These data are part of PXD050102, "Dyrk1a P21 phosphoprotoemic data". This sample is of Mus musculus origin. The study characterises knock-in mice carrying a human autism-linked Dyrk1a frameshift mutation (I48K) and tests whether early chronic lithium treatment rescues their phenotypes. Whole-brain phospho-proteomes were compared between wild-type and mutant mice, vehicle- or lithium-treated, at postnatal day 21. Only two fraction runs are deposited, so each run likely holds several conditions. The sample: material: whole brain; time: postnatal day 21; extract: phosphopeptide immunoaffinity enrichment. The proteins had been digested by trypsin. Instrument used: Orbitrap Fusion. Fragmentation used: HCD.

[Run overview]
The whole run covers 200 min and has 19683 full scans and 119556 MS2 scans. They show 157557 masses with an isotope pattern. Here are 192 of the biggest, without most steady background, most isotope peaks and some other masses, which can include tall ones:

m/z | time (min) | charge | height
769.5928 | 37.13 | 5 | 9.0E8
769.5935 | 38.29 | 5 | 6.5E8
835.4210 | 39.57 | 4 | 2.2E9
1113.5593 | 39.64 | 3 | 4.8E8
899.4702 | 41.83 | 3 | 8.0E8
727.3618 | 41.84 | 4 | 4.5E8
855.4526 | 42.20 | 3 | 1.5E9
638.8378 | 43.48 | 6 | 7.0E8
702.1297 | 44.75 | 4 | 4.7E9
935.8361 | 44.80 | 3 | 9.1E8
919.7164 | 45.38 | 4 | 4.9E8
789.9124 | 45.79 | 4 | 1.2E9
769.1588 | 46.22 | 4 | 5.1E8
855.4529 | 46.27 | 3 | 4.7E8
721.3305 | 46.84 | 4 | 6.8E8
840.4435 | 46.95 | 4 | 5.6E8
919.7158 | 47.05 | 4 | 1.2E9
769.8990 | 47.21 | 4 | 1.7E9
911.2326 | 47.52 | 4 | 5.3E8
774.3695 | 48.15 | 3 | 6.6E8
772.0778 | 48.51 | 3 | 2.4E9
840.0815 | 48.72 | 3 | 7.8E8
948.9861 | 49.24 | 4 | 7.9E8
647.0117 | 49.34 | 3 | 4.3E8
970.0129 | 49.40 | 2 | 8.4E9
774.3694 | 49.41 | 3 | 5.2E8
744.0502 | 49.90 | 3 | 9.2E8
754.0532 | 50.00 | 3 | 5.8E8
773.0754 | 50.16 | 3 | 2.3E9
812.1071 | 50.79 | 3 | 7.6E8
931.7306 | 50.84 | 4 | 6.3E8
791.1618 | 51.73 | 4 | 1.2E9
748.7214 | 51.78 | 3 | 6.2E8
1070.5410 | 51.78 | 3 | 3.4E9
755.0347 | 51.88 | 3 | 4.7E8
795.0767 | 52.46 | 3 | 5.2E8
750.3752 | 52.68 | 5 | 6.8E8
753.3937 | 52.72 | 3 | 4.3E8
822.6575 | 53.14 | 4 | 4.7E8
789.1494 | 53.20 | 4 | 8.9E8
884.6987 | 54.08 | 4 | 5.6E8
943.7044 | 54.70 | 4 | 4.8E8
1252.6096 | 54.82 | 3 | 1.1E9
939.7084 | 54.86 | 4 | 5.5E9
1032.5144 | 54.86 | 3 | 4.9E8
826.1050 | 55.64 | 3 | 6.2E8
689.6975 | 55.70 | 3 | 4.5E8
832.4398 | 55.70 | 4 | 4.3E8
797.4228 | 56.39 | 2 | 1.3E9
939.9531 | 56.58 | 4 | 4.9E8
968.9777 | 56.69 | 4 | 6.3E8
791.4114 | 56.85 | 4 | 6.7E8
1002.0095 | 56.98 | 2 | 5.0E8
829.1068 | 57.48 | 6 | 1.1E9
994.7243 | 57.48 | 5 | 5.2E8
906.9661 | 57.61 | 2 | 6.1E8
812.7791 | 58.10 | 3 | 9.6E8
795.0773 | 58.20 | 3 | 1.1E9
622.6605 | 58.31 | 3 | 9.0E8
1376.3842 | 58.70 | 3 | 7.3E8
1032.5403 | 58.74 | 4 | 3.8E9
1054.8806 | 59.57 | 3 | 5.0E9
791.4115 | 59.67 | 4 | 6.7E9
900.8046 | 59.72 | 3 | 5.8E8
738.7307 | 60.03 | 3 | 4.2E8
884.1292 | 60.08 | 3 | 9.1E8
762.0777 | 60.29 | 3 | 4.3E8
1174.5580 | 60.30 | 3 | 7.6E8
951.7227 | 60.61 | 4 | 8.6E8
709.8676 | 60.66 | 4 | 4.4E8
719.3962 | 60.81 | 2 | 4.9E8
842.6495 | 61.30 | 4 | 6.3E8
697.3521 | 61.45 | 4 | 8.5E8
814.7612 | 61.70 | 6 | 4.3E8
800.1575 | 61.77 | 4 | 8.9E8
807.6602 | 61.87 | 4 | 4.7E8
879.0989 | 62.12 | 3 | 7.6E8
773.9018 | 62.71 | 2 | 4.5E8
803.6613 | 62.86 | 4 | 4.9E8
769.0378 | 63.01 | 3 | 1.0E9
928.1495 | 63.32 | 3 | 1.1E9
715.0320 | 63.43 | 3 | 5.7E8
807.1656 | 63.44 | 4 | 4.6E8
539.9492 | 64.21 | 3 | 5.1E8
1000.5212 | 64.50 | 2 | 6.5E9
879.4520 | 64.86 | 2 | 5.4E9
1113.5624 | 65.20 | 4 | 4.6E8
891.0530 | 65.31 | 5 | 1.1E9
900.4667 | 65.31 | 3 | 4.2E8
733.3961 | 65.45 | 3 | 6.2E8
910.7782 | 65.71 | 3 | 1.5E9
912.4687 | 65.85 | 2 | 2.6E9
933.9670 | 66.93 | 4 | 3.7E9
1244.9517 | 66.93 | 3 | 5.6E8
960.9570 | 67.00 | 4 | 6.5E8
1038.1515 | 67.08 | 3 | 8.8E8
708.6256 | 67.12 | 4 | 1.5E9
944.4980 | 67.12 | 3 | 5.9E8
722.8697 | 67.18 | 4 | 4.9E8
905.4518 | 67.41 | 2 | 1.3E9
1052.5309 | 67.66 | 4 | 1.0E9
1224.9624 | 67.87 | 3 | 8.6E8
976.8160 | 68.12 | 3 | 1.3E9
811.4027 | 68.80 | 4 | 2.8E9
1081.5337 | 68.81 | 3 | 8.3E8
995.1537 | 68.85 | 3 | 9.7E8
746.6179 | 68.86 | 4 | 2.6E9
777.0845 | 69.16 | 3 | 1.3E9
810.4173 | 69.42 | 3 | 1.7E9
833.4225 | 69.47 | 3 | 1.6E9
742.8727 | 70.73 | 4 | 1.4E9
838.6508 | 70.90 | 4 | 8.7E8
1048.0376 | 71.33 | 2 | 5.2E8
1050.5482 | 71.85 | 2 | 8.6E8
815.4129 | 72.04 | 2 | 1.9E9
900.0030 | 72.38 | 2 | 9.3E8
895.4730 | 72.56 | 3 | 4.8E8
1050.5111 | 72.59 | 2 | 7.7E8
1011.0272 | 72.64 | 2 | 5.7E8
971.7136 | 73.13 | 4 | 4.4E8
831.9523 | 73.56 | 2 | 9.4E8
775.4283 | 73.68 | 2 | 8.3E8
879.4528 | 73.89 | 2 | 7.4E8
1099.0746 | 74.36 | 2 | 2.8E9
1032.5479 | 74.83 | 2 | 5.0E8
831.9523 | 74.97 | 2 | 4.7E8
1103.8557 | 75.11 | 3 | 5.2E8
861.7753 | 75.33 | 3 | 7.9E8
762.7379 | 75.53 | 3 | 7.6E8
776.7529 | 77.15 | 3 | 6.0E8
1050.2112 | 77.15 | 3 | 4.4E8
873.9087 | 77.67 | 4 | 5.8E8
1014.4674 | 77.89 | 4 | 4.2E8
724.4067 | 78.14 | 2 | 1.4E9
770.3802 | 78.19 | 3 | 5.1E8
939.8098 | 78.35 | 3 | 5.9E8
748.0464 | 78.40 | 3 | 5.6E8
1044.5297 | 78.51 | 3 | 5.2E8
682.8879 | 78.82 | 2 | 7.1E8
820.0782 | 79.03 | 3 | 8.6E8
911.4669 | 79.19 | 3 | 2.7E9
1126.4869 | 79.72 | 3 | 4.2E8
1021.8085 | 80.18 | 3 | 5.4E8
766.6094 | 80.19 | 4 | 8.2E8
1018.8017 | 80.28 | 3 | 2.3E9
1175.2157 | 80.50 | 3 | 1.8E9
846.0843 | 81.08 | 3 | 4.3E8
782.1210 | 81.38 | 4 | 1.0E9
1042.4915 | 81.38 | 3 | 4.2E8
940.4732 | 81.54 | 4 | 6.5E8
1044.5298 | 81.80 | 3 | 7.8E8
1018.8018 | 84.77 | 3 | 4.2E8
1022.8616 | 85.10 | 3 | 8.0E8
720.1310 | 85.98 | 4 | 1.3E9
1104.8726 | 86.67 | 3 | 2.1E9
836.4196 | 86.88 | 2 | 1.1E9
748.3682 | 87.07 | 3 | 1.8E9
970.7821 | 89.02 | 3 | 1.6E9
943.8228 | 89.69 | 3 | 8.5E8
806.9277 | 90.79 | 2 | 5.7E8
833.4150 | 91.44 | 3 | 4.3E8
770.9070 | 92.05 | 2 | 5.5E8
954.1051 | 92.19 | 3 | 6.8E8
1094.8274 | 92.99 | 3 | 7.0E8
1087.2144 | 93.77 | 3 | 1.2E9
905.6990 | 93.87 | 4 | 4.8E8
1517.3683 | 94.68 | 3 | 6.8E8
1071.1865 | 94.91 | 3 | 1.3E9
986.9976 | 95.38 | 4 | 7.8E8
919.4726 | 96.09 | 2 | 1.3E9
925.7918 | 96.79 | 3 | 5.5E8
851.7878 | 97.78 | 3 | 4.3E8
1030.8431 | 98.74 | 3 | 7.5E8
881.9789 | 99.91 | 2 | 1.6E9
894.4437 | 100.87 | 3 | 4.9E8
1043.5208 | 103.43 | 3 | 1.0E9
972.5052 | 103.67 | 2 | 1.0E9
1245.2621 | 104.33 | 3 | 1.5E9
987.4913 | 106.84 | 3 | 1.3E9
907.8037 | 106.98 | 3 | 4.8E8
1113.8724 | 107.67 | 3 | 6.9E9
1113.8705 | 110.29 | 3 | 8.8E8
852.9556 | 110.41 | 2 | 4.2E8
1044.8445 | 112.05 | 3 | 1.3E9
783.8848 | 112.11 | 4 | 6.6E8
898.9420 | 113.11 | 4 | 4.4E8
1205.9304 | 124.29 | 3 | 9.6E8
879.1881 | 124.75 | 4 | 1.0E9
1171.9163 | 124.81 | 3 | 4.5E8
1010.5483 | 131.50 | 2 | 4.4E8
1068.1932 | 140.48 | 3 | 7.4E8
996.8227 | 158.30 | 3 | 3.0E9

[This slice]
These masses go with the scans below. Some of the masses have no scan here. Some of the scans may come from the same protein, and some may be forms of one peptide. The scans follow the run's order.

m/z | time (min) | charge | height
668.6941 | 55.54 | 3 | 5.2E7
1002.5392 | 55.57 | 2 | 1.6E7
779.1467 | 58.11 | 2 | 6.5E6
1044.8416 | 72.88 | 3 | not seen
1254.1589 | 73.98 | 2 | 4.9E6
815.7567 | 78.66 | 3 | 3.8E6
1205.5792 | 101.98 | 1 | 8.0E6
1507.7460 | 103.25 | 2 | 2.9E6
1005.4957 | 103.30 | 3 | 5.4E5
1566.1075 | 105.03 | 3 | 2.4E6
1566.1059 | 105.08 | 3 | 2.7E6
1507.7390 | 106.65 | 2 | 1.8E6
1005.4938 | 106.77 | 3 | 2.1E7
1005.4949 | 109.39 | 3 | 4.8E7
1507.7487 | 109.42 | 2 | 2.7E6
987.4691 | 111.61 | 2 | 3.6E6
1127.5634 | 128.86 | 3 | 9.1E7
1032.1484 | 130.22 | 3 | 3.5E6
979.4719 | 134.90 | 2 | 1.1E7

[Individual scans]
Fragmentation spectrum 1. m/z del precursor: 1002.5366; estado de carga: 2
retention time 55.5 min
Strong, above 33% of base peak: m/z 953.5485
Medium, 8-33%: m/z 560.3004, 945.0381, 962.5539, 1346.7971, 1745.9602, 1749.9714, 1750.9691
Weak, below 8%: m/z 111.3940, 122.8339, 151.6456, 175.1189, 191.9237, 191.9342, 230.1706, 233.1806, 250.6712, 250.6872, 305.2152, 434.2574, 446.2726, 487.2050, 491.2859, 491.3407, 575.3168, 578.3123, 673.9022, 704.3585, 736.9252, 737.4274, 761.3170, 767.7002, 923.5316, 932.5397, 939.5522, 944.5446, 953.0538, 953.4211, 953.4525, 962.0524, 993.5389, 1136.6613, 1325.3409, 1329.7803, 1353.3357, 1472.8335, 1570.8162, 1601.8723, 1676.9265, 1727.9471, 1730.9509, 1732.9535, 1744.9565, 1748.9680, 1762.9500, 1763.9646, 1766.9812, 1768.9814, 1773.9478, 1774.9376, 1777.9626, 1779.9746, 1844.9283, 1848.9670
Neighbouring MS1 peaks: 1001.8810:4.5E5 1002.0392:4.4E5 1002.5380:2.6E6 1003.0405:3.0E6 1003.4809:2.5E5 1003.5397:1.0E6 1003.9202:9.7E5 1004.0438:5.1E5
Top hit: [TMTpro]-EGS[Phospho]PLK[TMTpro]EESLAR, high
From: Ermin (Ermn, Q5EBJ4)
Assignments:
175.1189 → y1
305.2152 → cleaved tag
434.2574 → b1
446.2726 → y4
560.3004 → b3-H3PO4
575.3168 → y5
673.9022 → y9++
704.3585 → y6
736.9252 → y11-H3PO4++
737.4274 → y11-H3PO4++ iso1
953.5485 → precursor-H3PO4++
993.5389 → precursor-H2O++
1136.6613 → y7
1329.7803 → y9-NH3
1346.7971 → y9
1472.8335 → y11-H3PO4
1570.8162 → y11

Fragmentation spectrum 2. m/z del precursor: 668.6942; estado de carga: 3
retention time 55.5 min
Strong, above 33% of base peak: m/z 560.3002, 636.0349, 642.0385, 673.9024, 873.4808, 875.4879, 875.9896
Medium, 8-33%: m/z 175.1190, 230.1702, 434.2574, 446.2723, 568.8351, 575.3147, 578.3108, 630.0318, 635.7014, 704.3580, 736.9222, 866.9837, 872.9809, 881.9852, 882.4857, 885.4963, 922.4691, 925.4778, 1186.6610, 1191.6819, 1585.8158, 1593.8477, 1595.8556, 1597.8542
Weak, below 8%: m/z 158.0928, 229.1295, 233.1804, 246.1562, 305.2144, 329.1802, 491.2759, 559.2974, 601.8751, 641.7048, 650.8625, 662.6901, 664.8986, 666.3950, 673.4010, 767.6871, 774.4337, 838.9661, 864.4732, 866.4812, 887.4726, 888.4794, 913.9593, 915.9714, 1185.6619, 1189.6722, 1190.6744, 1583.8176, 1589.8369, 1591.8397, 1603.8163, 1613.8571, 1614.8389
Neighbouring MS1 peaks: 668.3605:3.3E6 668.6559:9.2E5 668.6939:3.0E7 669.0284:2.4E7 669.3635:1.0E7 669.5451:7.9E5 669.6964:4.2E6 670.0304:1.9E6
The same neutral mass as scan 1, at another charge and at about the same time. Recurring here: that scan's b1, y1, y4, y5, y6 and y9++.
Top hit: [TMTpro]-EGS[Phospho]PLK[TMTpro]EESLAR, high
From: Ermin (Ermn, Q5EBJ4)
Assignments:
158.0928 → y1-NH3
175.1190 → y1
229.1295 → y2-NH3
246.1562 → y2
305.2144 → cleaved tag
434.2574 → b1
446.2723 → y4
491.2759 → b2
560.3002 → b3-H3PO4
568.8351 → y7++
575.3147 → y5
601.8751 → b6-H3PO4++
636.0349 → precursor-H3PO4+++
650.8625 → b6++
662.6901 → precursor-H2O+++
664.8986 → y9-H2O++
666.3950 → b7-H3PO4++
673.9024 → y9++
704.3580 → y6
736.9222 → y11-H3PO4++
774.4337 → b9-H3PO4++

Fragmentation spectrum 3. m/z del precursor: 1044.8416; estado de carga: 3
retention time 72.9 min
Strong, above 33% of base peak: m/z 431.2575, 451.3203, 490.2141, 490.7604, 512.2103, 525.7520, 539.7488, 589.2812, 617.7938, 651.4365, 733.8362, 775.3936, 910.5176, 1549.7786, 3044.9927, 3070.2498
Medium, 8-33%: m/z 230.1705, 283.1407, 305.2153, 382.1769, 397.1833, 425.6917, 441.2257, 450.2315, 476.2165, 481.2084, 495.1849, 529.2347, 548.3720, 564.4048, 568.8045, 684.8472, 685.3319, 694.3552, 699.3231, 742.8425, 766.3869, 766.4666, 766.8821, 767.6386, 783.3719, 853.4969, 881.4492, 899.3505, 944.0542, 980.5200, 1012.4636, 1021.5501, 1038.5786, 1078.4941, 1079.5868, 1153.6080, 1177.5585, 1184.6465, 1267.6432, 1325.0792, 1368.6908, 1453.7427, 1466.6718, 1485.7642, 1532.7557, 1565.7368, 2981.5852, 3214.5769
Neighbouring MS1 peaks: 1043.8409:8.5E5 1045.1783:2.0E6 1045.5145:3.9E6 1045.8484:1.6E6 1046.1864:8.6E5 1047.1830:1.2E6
Top hit: [TMTpro]-GS[Phospho]PHSEVVGYSVPGQNDQGSDSIK[TMTpro], high
From: Dynamin-binding protein (Dnmbp, A0A0R4J055)
Assignments:
283.1407 → int(PGQ)
305.2153 → cleaved tag
382.1769 → b4++
397.1833 → int(PGQN)
425.6917 → b5++
431.2575 → b2-H3PO4
441.2257 → b6-H3PO4++
451.3203 → y1
481.2084 → b6-H2O++
490.2141 → b6++
490.7604 → b7-H3PO4++
512.2103 → int(PGQND)
529.2347 → b2
539.7488 → b7++
564.4048 → y2
568.8045 → b9-H3PO4++
589.2812 → b8++
617.7938 → b9++
651.4365 → y3
699.3231 → b10++
733.8362 → b11-H2O++
742.8425 → b11++
766.3869 → y12-H2O++
766.4666 → y4
766.8821 → y12-NH3++
775.3936 → y12++
783.3719 → b12-H2O++
853.4969 → y5
881.4492 → b6-H3PO4
910.5176 → y6
980.5200 → b7-H3PO4
1021.5501 → y7-NH3
1038.5786 → y7
1078.4941 → b7
1079.5868 → b8-H3PO4
1153.6080 → y8
1177.5585 → b8
1267.6432 → y9
1466.6718 → b11-H2O
1485.7642 → b12-H3PO4
1532.7557 → y12-NH3
1549.7786 → y12
1565.7368 → b12-H2O

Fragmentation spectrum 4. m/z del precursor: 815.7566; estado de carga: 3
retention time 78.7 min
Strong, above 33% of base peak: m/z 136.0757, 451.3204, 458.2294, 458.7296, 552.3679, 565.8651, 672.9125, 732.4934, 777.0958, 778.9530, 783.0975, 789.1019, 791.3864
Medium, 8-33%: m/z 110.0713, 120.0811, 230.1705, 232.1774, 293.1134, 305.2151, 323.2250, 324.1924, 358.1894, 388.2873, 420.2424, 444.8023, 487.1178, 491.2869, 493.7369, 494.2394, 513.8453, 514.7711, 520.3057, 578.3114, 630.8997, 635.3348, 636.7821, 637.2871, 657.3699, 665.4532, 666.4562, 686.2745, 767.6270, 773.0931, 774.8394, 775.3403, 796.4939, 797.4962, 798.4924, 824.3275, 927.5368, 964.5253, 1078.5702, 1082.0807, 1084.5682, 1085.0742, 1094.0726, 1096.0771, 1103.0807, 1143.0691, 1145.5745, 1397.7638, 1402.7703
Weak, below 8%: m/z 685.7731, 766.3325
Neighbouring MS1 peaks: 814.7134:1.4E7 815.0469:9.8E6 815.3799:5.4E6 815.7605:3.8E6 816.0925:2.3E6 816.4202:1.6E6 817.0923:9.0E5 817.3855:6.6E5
Top hit: [TMTpro]-DASGSS[Phospho]PDVDLERPLAK[TMTpro], fairly high; alternatively [TMTpro]-DASGS[Phospho]SPDVDLERPLAK[TMTpro], very low
The doubt is over which residue is modified.
From: Dynamin-binding protein (Dnmbp, A0A0R4J055)
Assignments, assuming the first:
305.2151 → cleaved tag
420.2424 → b1
444.8023 → y5++
451.3204 → y1
565.8651 → y7++
578.3114 → b3
635.3348 → b4
672.9125 → y9++
732.4934 → y4
778.9530 → y11++
783.0975 → precursor-H3PO4+++
791.3864 → b6-H3PO4
964.5253 → y16-H3PO4++

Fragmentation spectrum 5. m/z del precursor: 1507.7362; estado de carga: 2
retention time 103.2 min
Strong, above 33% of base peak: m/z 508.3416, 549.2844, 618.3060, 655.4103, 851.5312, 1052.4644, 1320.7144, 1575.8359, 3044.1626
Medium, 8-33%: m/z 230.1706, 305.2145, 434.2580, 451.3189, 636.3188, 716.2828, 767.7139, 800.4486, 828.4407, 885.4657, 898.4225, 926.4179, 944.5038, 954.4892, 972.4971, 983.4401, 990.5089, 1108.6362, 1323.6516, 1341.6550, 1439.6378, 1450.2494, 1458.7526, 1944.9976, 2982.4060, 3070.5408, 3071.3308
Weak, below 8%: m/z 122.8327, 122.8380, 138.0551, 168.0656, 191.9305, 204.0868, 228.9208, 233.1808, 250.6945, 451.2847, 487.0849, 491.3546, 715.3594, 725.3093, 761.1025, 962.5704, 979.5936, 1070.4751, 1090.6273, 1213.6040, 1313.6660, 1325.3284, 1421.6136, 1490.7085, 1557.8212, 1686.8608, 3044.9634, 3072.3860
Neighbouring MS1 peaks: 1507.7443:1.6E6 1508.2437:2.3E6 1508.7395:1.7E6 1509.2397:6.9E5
Top hit: [TMTpro]-EDS[Phospho]PLGSPGSQPGTPDEQPVFGK[TMTpro], high
From: Ermin (Ermn, Q5EBJ4)
Assignments:
305.2145 → cleaved tag
434.2580 → b1
451.3189 → y1
508.3416 → y2
549.2844 → b2
618.3060 → b3-H3PO4
655.4103 → y3
715.3594 → b4-H3PO4
716.2828 → b3
828.4407 → b5-H3PO4
851.5312 → y5
885.4657 → b6-H3PO4
898.4225 → a5
926.4179 → b5
962.5704 → y6-NH3
972.4971 → b7-H3PO4
979.5936 → y6
983.4401 → b6
1052.4644 → b7-H2O
1070.4751 → b7
1090.6273 → y7-H2O
1108.6362 → y7
1213.6040 → b10-H3PO4
1320.7144 → y9
1341.6550 → b11-H3PO4
1439.6378 → b11
1458.7526 → precursor-H3PO4++
1557.8212 → y12-H2O
1575.8359 → y12
1686.8608 → y13-NH3
1944.9976 → y16

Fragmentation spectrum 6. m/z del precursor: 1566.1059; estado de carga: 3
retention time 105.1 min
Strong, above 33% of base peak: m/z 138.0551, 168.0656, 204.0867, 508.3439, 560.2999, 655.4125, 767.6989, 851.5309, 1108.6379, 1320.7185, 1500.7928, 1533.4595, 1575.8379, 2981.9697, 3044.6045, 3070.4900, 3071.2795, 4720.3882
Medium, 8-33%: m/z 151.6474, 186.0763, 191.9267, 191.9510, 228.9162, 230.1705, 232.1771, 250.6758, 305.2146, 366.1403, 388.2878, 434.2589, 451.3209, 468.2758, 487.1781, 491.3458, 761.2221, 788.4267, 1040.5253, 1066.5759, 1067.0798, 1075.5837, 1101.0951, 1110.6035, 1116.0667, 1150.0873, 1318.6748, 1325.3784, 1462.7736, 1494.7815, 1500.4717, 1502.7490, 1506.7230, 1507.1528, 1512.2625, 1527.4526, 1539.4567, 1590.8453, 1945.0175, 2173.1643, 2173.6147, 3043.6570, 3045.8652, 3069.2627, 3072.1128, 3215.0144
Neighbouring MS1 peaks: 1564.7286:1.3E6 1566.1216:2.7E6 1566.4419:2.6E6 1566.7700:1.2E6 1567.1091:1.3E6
Top hit: [TMTpro]-EGS[Phospho]PLK[TMTpro]EESLAREDS[Phospho]PLGSPGSQPGTPDEQPVFGK[TMTpro] selected as M+1, low; alternatively [TMTpro]-EGS[Phospho]PLK[TMTpro]EESLAREDSPLGS[Phospho]PGSQPGTPDEQPVFGK[TMTpro] selected as M+1, very low
The doubt is over which residue is modified.
From: Ermin (Ermn, Q5EBJ4), if the peptide is right
Assignments, assuming the first:
305.2146 → cleaved tag
434.2589 → b1
451.3209 → y1
508.3439 → y2
560.2999 → b3-H3PO4
655.4125 → y3
788.4267 → y12++
851.5309 → y5
1066.5759 → b14-H3PO4++
1067.0798 → b14-H3PO4++ iso1
1108.6379 → y7
1320.7185 → y9
1575.8379 → y12
1945.0175 → y16

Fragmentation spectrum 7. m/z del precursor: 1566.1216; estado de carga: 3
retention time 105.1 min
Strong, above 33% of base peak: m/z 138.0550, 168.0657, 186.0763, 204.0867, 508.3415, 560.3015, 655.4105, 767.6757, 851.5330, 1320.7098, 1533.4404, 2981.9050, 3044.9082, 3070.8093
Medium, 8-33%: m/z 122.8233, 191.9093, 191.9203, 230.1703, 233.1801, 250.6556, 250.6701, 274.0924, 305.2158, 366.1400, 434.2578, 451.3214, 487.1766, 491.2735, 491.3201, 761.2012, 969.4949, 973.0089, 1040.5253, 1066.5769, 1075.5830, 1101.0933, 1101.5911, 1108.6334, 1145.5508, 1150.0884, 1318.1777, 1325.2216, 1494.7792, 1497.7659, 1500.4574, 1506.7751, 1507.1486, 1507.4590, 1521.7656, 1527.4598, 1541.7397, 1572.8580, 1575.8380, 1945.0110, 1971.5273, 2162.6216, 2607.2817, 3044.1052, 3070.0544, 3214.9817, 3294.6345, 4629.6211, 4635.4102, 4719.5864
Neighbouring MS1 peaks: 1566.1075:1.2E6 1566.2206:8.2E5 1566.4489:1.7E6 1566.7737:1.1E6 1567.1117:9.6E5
Top hit: [TMTpro]-EGS[Phospho]PLK[TMTpro]EESLAREDS[Phospho]PLGSPGSQPGTPDEQPVFGK[TMTpro] selected as M+1, low; alternatively [TMTpro]-EGS[Phospho]PLK[TMTpro]EESLAREDSPLGS[Phospho]PGSQPGTPDEQPVFGK[TMTpro] selected as M+1, very low
The doubt is over which residue is modified.
From: Ermin (Ermn, Q5EBJ4)
Assignments, assuming the first:
305.2158 → cleaved tag
434.2578 → b1
451.3214 → y1
491.2735 → b2
491.3201 → y2-NH3
508.3415 → y2
560.3015 → b3-H3PO4
655.4105 → y3
851.5330 → y5
973.0089 → y16++
1066.5769 → b14-H3PO4++
1101.5911 → y19++
1108.6334 → y7
1150.0884 → y20++
1320.7098 → y9
1575.8380 → y12
1945.0110 → y16
2607.2817 → b17

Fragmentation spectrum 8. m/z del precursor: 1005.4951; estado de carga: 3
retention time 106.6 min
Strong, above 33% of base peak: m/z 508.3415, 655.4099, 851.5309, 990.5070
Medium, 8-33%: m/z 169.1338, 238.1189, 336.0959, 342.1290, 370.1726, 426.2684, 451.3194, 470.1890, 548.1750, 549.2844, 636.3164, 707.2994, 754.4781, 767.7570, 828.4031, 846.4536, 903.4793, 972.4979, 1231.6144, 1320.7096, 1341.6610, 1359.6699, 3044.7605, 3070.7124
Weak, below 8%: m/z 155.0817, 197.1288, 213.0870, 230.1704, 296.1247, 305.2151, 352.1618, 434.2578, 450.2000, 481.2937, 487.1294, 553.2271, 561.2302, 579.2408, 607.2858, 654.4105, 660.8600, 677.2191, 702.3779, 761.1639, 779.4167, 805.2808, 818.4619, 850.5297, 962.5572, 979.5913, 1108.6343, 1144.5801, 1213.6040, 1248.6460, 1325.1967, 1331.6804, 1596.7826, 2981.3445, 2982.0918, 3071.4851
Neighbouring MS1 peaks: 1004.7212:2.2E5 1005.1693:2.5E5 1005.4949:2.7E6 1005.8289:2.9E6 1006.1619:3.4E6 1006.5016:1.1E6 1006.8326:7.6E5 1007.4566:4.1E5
The same neutral mass as scan 5, in a different charge state, but 3 min later. A modification may sit on another residue here, which would move the fragments between the two sites. The peaks in common include scan 5's b2, y1, y2, y3, y5, y6, y7 and y9.
Top hit: [TMTpro]-EDSPLGSPGSQPGT[Phospho]PDEQPVFGK[TMTpro], high
From: Ermin (Ermn, Q5EBJ4)
Assignments:
155.0817 → int(PG)
169.1338 → int(PV-CO)
197.1288 → int(PV)
213.0870 → int(PD)
305.2151 → cleaved tag
336.0959 → int(PGT[Phospho])
342.1290 → int(PDE)
370.1726 → int(PGSQ)
426.2684 → y5++
434.2578 → b1
451.3194 → y1
470.1890 → int(PDEQ)
508.3415 → y2
548.1750 → int(PGT[Phospho]PD)
549.2844 → b2
636.3164 → b3
655.4099 → y3
660.8600 → y9++
677.2191 → int(PGT[Phospho]PDE)
702.3779 → y10-H3PO4++
754.4781 → y4
779.4167 → y12-H3PO4++
818.4619 → a5
828.4031 → y12++
846.4536 → b5
851.5309 → y5
903.4793 → b6
962.5572 → y6-NH3
972.4979 → b7-H2O
979.5913 → y6
990.5070 → b7
1108.6343 → y7
1144.5801 → b9
1213.6040 → b10-H2O
1231.6144 → b10
1320.7096 → y9
1331.6804 → a11
1341.6610 → b11-H2O
1359.6699 → b11
1596.7826 → b14-H3PO4

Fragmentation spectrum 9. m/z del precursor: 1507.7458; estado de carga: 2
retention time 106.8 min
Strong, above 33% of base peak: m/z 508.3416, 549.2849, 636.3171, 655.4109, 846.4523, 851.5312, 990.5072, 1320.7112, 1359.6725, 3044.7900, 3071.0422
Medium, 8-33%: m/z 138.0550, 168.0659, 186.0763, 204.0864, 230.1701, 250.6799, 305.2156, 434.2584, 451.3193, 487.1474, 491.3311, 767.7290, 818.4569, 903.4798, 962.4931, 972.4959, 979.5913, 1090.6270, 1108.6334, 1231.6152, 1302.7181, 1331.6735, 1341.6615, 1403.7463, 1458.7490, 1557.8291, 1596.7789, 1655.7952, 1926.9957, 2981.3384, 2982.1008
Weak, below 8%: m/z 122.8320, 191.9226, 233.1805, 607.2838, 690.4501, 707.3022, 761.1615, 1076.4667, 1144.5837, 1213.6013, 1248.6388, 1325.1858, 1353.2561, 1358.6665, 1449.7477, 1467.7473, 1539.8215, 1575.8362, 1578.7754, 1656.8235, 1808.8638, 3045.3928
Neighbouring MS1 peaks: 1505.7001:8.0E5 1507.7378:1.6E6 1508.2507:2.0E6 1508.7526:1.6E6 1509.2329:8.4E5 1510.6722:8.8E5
The same neutral mass as scan 8, in a different charge state and at about the same time. The peaks in common include scan 8's b11, y1, y2, y3, y5, y6, y7 and y9.
Top hit: [TMTpro]-EDSPLGSPGSQPGT[Phospho]PDEQPVFGK[TMTpro], high
From: Ermin (Ermn, Q5EBJ4)
Assignments:
305.2156 → cleaved tag
434.2584 → b1
451.3193 → y1
508.3416 → y2
549.2849 → b2
636.3171 → b3
655.4109 → y3
818.4569 → a5
846.4523 → b5
851.5312 → y5
903.4798 → b6
972.4959 → b7-H2O
979.5913 → y6
990.5072 → b7
1090.6270 → y7-H2O
1108.6334 → y7
1144.5837 → b9
1213.6013 → b10-H2O
1231.6152 → b10
1320.7112 → y9
1331.6735 → a11
1341.6615 → b11-H2O
1359.6725 → b11
1403.7463 → y10-H3PO4
1458.7490 → precursor-H3PO4++
1557.8291 → y12-H3PO4
1596.7789 → b14-H3PO4
1655.7952 → y12
1808.8638 → b16-H3PO4
1926.9957 → y16-H3PO4

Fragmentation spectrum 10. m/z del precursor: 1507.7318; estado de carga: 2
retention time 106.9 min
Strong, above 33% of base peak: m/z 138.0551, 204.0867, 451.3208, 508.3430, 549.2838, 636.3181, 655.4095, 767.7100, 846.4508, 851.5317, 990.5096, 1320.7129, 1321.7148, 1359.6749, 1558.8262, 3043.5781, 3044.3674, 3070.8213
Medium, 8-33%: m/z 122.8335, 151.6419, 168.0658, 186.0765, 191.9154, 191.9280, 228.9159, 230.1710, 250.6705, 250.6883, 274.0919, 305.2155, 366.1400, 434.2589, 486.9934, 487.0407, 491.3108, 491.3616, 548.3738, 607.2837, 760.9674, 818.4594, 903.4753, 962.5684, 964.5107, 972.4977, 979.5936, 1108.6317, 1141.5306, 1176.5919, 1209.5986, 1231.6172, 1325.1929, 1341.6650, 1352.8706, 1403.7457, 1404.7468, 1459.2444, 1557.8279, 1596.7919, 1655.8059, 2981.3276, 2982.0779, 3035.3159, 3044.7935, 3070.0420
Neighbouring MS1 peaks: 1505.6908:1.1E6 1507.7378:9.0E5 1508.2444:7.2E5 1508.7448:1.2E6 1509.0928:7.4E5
Same precursor as scan 5, but 4 min later. A modification may sit on another residue here, which would move the fragments between the two sites. Recurring here: scan 5's b2, y1, y2, y3, y5, y6, y7 and y9.
Top hit: [TMTpro]-EDSPLGSPGSQPGT[Phospho]PDEQPVFGK[TMTpro], high
From: Ermin (Ermn, Q5EBJ4)
Assignments:
305.2155 → cleaved tag
434.2589 → b1
451.3208 → y1
491.3108 → y2-NH3
508.3430 → y2
549.2838 → b2
636.3181 → b3
655.4095 → y3
818.4594 → a5
846.4508 → b5
851.5317 → y5
903.4753 → b6
962.5684 → y6-NH3
972.4977 → b7-H2O
979.5936 → y6
990.5096 → b7
1108.6317 → y7
1231.6172 → b10
1320.7129 → y9
1321.7148 → y9 iso1
1341.6650 → b11-H2O
1359.6749 → b11
1403.7457 → y10-H3PO4
1404.7468 → y10-H3PO4 iso1
1557.8279 → y12-H3PO4
1558.8262 → y12-H3PO4 iso1
1596.7919 → b14-H3PO4
1655.8059 → y12

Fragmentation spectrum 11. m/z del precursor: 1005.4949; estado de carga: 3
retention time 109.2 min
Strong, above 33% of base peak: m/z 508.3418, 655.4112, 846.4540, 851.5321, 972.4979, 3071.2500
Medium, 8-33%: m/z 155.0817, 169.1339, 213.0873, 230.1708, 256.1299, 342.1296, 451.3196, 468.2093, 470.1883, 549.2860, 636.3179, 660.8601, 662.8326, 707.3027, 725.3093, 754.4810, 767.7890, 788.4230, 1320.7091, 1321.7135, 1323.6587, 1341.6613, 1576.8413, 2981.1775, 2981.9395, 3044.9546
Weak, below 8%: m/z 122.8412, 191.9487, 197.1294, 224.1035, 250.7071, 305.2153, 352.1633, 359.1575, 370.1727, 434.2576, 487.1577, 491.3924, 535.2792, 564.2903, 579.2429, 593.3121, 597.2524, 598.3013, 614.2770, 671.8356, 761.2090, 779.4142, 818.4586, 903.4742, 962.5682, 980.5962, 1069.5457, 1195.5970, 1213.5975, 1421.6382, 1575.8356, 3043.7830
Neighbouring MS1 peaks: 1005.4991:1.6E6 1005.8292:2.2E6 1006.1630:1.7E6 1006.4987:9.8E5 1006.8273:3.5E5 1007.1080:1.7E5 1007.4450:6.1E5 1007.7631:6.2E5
The same precursor as scan 8, but 3 min later. A modification may sit on another residue here, which would move the fragments between the two sites. Recurring here: that scan's b6, y1, y2, y3, y4, y5, y9 and y9++.
Top hit: [TMTpro]-EDSPLGS[Phospho]PGSQPGTPDEQPVFGK[TMTpro], high
From: Ermin (Ermn, Q5EBJ4)
Assignments:
155.0817 → int(PG)
169.1339 → int(PV-CO)
197.1294 → int(PV)
213.0873 → int(PD)
256.1299 → int(PGT)
305.2153 → cleaved tag
342.1296 → int(PDE)
370.1727 → int(PGSQ)
434.2576 → b1
451.3196 → y1
468.2093 → int(PGTPD)
470.1883 → int(PDEQ)
508.3418 → y2
549.2860 → b2
597.2524 → int(PGTPDE)
636.3179 → b3
655.4112 → y3
660.8601 → y9++
754.4810 → y4
779.4142 → y12-H2O++
788.4230 → y12++
818.4586 → a5
846.4540 → b5
851.5321 → y5
903.4742 → b6
962.5682 → y6-NH3
972.4979 → b7-H3PO4
1069.5457 → b8-H3PO4
1213.5975 → b10-H3PO4
1320.7091 → y9
1321.7135 → y9 iso1
1341.6613 → b11-H3PO4
1421.6382 → b11-H2O
1575.8356 → y12

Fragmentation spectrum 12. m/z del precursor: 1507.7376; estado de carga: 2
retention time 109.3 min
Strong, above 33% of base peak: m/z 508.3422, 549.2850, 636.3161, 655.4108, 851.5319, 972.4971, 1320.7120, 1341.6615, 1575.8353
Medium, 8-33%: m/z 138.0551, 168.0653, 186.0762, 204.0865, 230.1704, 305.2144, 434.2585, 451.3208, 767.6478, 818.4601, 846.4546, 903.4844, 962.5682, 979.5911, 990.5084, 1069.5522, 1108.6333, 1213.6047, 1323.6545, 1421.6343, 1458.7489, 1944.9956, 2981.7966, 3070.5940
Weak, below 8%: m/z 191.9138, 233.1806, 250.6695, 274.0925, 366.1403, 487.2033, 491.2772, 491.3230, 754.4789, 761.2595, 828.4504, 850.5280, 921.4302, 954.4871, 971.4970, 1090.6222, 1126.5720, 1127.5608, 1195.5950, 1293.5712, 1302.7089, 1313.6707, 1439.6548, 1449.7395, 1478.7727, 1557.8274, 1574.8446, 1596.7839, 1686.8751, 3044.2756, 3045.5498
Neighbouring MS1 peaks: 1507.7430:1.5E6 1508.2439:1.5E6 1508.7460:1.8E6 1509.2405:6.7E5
The same neutral mass as scan 11, at another charge and at about the same time. Shared peaks include that scan's b6, y1, y2, y3, y4, y5, y9 and y12.
Top hit: [TMTpro]-EDSPLGS[Phospho]PGSQPGTPDEQPVFGK[TMTpro], medium; alternatively [TMTpro]-EDSPLGSPGS[Phospho]QPGTPDEQPVFGK[TMTpro], very low
The doubt is over which residue is modified.
From: Ermin (Ermn, Q5EBJ4)
Assignments, assuming the first:
305.2144 → cleaved tag
434.2585 → b1
451.3208 → y1
508.3422 → y2
549.2850 → b2
636.3161 → b3
655.4108 → y3
754.4789 → y4
818.4601 → a5
828.4504 → b5-H2O
846.4546 → b5
851.5319 → y5
903.4844 → b6
962.5682 → y6-NH3
972.4971 → b7-H3PO4
979.5911 → y6
1069.5522 → b8-H3PO4
1090.6222 → y7-H2O
1108.6333 → y7
1126.5720 → b9-H3PO4
1213.6047 → b10-H3PO4
1293.5712 → b10-H2O
1302.7089 → y9-H2O
1320.7120 → y9
1341.6615 → b11-H3PO4
1421.6343 → b11-H2O
1458.7489 → precursor-H3PO4++
1478.7727 → y11
1557.8274 → y12-H2O
1575.8353 → y12
1596.7839 → b14-H3PO4
1686.8751 → y13-NH3
1944.9956 → y16

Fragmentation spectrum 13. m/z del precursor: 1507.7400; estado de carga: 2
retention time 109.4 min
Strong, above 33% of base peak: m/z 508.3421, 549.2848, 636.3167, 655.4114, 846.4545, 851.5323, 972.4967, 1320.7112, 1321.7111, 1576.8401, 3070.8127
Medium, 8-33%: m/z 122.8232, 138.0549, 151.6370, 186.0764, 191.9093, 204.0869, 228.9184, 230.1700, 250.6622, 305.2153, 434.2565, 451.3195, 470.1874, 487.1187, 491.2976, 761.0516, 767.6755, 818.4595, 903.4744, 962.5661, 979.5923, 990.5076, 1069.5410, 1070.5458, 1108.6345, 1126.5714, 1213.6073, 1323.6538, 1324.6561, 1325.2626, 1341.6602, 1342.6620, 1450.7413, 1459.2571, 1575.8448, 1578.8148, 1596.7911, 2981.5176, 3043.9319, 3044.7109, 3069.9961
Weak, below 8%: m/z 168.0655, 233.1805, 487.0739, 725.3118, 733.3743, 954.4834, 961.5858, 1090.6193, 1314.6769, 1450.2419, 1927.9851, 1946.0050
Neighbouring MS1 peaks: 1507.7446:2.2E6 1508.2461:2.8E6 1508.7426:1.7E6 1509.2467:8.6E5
The same neutral mass as scan 8, in a different charge state, but 3 min later. A modification may sit on another residue here, which would move the fragments between the two sites. Shared peaks include scan 8's b7, y1, y2, y3, y5, y6, y7 and y9.
Top hit: [TMTpro]-EDSPLGSPGS[Phospho]QPGTPDEQPVFGK[TMTpro], medium; alternatively [TMTpro]-EDSPLGS[Phospho]PGSQPGTPDEQPVFGK[TMTpro], very low; alternatively [TMTpro]-EDSPLGSPGSQPGT[Phospho]PDEQPVFGK[TMTpro], very low
The doubt is over which residue is modified.
From: Ermin (Ermn, Q5EBJ4)
Assignments, assuming the first:
305.2153 → cleaved tag
434.2565 → b1
451.3195 → y1
470.1874 → int(PDEQ)
508.3421 → y2
549.2848 → b2
636.3167 → b3
655.4114 → y3
733.3743 → b4
818.4595 → a5
846.4545 → b5
851.5323 → y5
903.4744 → b6
962.5661 → y6-NH3
972.4967 → b7-H2O
979.5923 → y6
990.5076 → b7
1069.5410 → b8-H2O
1070.5458 → b8-H2O iso1
1090.6193 → y7-H2O
1108.6345 → y7
1126.5714 → b9-H2O
1213.6073 → b10-H3PO4
1320.7112 → y9
1321.7111 → y9 iso1
1341.6602 → b11-H3PO4
1342.6620 → b11-H3PO4 iso1
1575.8448 → y12
1596.7911 → b14-H3PO4

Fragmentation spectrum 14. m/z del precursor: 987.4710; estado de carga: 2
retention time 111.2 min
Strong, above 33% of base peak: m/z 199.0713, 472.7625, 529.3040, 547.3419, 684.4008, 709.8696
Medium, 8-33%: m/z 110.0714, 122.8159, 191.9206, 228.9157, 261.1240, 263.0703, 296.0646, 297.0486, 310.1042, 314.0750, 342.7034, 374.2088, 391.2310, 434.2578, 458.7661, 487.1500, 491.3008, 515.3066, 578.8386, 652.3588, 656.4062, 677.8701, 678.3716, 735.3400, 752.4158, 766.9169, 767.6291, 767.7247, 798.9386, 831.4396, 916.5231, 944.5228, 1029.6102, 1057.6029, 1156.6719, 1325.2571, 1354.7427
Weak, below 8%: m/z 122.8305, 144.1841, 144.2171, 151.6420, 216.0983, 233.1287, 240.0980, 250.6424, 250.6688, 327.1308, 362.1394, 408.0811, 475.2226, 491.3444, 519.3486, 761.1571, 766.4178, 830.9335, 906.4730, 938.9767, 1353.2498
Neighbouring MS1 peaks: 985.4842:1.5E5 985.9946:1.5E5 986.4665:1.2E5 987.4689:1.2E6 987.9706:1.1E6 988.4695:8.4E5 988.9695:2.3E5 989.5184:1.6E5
Top hit: [TMTpro]-EIHPYLVM[Oxidation]DLEQS[Phospho], high
From: Apoptosis-associated speck-like protein containing a CARD (Pycard, Q9EPB4)
Assignments:
110.0714 → imm(H)
216.0983 → y2-H3PO4
233.1287 → int(PY-CO)
261.1240 → int(PY)
263.0703 → int(M[Oxidation]D)
296.0646 → y2-H2O
297.0486 → y2-NH3
314.0750 → y2
362.1394 → int(VM[Oxidation]D)
374.2088 → int(PYL)
434.2578 → b1
475.2226 → int(LVM[Oxidation]D)
519.3486 → a2
529.3040 → b6++
547.3419 → b2
578.8386 → b7++
652.3588 → b8++
656.4062 → a3
684.4008 → b3
709.8696 → b9++
735.3400 → int(PYLVM[Oxidation]D)
766.4178 → b10++
766.9169 → b10++ iso1
830.9335 → b11++
916.5231 → a5
944.5228 → b5
1029.6102 → a6
1057.6029 → b6
1156.6719 → b7
1354.7427 → b9-CH4SO

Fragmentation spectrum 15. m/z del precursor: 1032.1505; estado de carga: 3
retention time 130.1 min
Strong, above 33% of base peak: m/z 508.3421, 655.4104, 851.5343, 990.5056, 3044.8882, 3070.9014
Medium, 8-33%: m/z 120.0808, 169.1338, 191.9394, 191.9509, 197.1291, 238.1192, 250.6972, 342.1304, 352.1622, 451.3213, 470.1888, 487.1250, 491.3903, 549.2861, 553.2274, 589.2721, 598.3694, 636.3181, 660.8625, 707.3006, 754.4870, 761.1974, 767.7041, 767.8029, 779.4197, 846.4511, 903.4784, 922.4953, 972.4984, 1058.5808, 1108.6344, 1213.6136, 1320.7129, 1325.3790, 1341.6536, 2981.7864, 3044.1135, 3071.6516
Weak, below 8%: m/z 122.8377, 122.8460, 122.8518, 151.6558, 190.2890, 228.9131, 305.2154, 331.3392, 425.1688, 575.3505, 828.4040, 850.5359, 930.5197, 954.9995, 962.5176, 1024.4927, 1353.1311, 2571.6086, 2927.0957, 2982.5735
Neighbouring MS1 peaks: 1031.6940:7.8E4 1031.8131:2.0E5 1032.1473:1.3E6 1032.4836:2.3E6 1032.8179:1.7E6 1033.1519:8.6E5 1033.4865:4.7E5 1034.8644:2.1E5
Compared with scan 9, the neutral mass is about 79.95 Da heavier. The peaks in common include scan 9's b6, b7, y1, y2, y3, y5, y7 and y9.
Top hit: [TMTpro]-EDSPLGSPGS[Phospho]QPGT[Phospho]PDEQPVFGK[TMTpro], fairly high; alternatively [TMTpro]-EDSPLGS[Phospho]PGSQPGT[Phospho]PDEQPVFGK[TMTpro], very low
The doubt is over which residue is modified.
From: Ermin (Ermn, Q5EBJ4)
Assignments, assuming the first:
120.0808 → imm(F)
169.1338 → int(PV-CO)
197.1291 → int(PV)
305.2154 → cleaved tag
342.1304 → int(PDE)
451.3213 → y1
470.1888 → int(PDEQ)
508.3421 → y2
549.2861 → b2
636.3181 → b3
655.4104 → y3
660.8625 → y9++
754.4870 → y4
779.4197 → y12-H3PO4++
828.4040 → y12++
846.4511 → b5
851.5343 → y5
903.4784 → b6
962.5176 → a7
972.4984 → b7-H2O
990.5056 → b7
1108.6344 → y7
1213.6136 → b10-H3PO4
1320.7129 → y9
1341.6536 → b11-H3PO4

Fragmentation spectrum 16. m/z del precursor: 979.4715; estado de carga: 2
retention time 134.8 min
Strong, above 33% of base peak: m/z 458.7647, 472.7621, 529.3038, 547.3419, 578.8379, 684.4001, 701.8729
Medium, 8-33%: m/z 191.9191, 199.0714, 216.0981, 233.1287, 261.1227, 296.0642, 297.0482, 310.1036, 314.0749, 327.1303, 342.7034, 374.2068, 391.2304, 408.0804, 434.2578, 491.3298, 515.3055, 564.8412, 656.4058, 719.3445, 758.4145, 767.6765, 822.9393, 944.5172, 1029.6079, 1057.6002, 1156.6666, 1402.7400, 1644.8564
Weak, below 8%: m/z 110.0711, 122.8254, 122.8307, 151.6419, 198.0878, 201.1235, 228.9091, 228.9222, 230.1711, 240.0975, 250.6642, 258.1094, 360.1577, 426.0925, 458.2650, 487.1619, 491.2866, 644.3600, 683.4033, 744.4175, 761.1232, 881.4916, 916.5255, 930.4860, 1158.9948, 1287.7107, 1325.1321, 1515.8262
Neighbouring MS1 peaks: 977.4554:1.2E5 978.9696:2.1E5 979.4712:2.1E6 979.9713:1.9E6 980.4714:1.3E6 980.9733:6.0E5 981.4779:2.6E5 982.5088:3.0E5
Compared with scan 14, this peptide measures about 16.00 Da lighter. Shared peaks include that scan's b2, b3, b5, b6, b6++, b7, b7++ and y2. Moved by the same mass, divided by the ion's charge: scan 14's b8++ to 644.3600, b9++ to 701.8729, b10++ to 758.4145, b11++ to 822.9393.
Top hit: [TMTpro]-EIHPYLVMDLEQS[Phospho], high
From: Apoptosis-associated speck-like protein containing a CARD (Pycard, Q9EPB4)
Assignments:
110.0711 → imm(H)
216.0981 → y2-H3PO4
233.1287 → int(PY-CO)
240.0975 → int(EQ-H2O)
258.1094 → int(EQ)
261.1227 → int(PY)
296.0642 → y2-H2O
297.0482 → y2-NH3
314.0749 → y2
360.1577 → int(MDL)
374.2068 → int(PYL)
426.0925 → y3-NH3
434.2578 → b1
529.3038 → b6++
547.3419 → b2
578.8379 → b7++
644.3600 → b8++
656.4058 → a3
684.4001 → b3
701.8729 → b9++
719.3445 → int(PYLVMD)
758.4145 → b10++
822.9393 → b11++
916.5255 → a5
930.4860 → precursor-H3PO4++
944.5172 → b5
1029.6079 → a6
1057.6002 → b6
1156.6666 → b7
1287.7107 → b8
1402.7400 → b9
1515.8262 → b10
1644.8564 → b11

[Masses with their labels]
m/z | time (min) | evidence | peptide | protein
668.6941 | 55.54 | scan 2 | [TMTpro]-EGS[Phospho]PLK[TMTpro]EESLAR | Ermn
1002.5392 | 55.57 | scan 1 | [TMTpro]-EGS[Phospho]PLK[TMTpro]EESLAR | Ermn
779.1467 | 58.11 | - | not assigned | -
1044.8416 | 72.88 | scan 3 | [TMTpro]-GS[Phospho]PHSEVVGYSVPGQNDQGSDSIK[TMTpro] | Dnmbp
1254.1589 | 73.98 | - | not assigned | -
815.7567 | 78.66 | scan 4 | [TMTpro]-DASGSS[Phospho]PDVDLERPLAK[TMTpro] (site uncertain) | Dnmbp
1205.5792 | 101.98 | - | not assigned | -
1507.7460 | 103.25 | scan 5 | [TMTpro]-EDS[Phospho]PLGSPGSQPGTPDEQPVFGK[TMTpro] | Ermn
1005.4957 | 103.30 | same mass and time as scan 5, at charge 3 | [TMTpro]-EDS[Phospho]PLGSPGSQPGTPDEQPVFGK[TMTpro] | Ermn
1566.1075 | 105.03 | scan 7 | [TMTpro]-EGS[Phospho]PLK[TMTpro]EESLAREDS[Phospho]PLGSPGSQPGTPDEQPVFGK[TMTpro] selected as M+1 (site uncertain) | Ermn
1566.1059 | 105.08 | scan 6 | [TMTpro]-EGS[Phospho]PLK[TMTpro]EESLAREDS[Phospho]PLGSPGSQPGTPDEQPVFGK[TMTpro] selected as M+1 (only a guess) | Ermn, if the peptide is right
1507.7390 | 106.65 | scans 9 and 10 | [TMTpro]-EDSPLGSPGSQPGT[Phospho]PDEQPVFGK[TMTpro] | Ermn
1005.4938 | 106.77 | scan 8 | [TMTpro]-EDSPLGSPGSQPGT[Phospho]PDEQPVFGK[TMTpro] | Ermn
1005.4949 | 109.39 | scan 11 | [TMTpro]-EDSPLGS[Phospho]PGSQPGTPDEQPVFGK[TMTpro] | Ermn
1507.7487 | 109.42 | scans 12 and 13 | [TMTpro]-EDSPLGS[Phospho]PGSQPGTPDEQPVFGK[TMTpro] (site uncertain) | Ermn
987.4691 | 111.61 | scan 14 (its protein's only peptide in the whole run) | [TMTpro]-EIHPYLVM[Oxidation]DLEQS[Phospho] | Pycard (rests on one peptide)
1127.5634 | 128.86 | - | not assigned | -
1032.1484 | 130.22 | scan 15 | [TMTpro]-EDSPLGSPGS[Phospho]QPGT[Phospho]PDEQPVFGK[TMTpro] (site uncertain) | Ermn
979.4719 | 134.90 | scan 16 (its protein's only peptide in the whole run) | [TMTpro]-EIHPYLVMDLEQS[Phospho] | Pycard (rests on one peptide)

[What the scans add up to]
- Scans 1, 2, 5, 7, 8, 9, 10, 11, 12, 13 and 15: 3 peptides of Ermin (Ermn, Q5EBJ4). These scans cover residues 209-243 of its 281 residues. Scan 6 may belong here too.
- Scans 3 and 4: 2 peptides of Dynamin-binding protein (Dnmbp, A0A0R4J055). These scans cover residues 379-395 and 1471-1494 of its 1580 residues.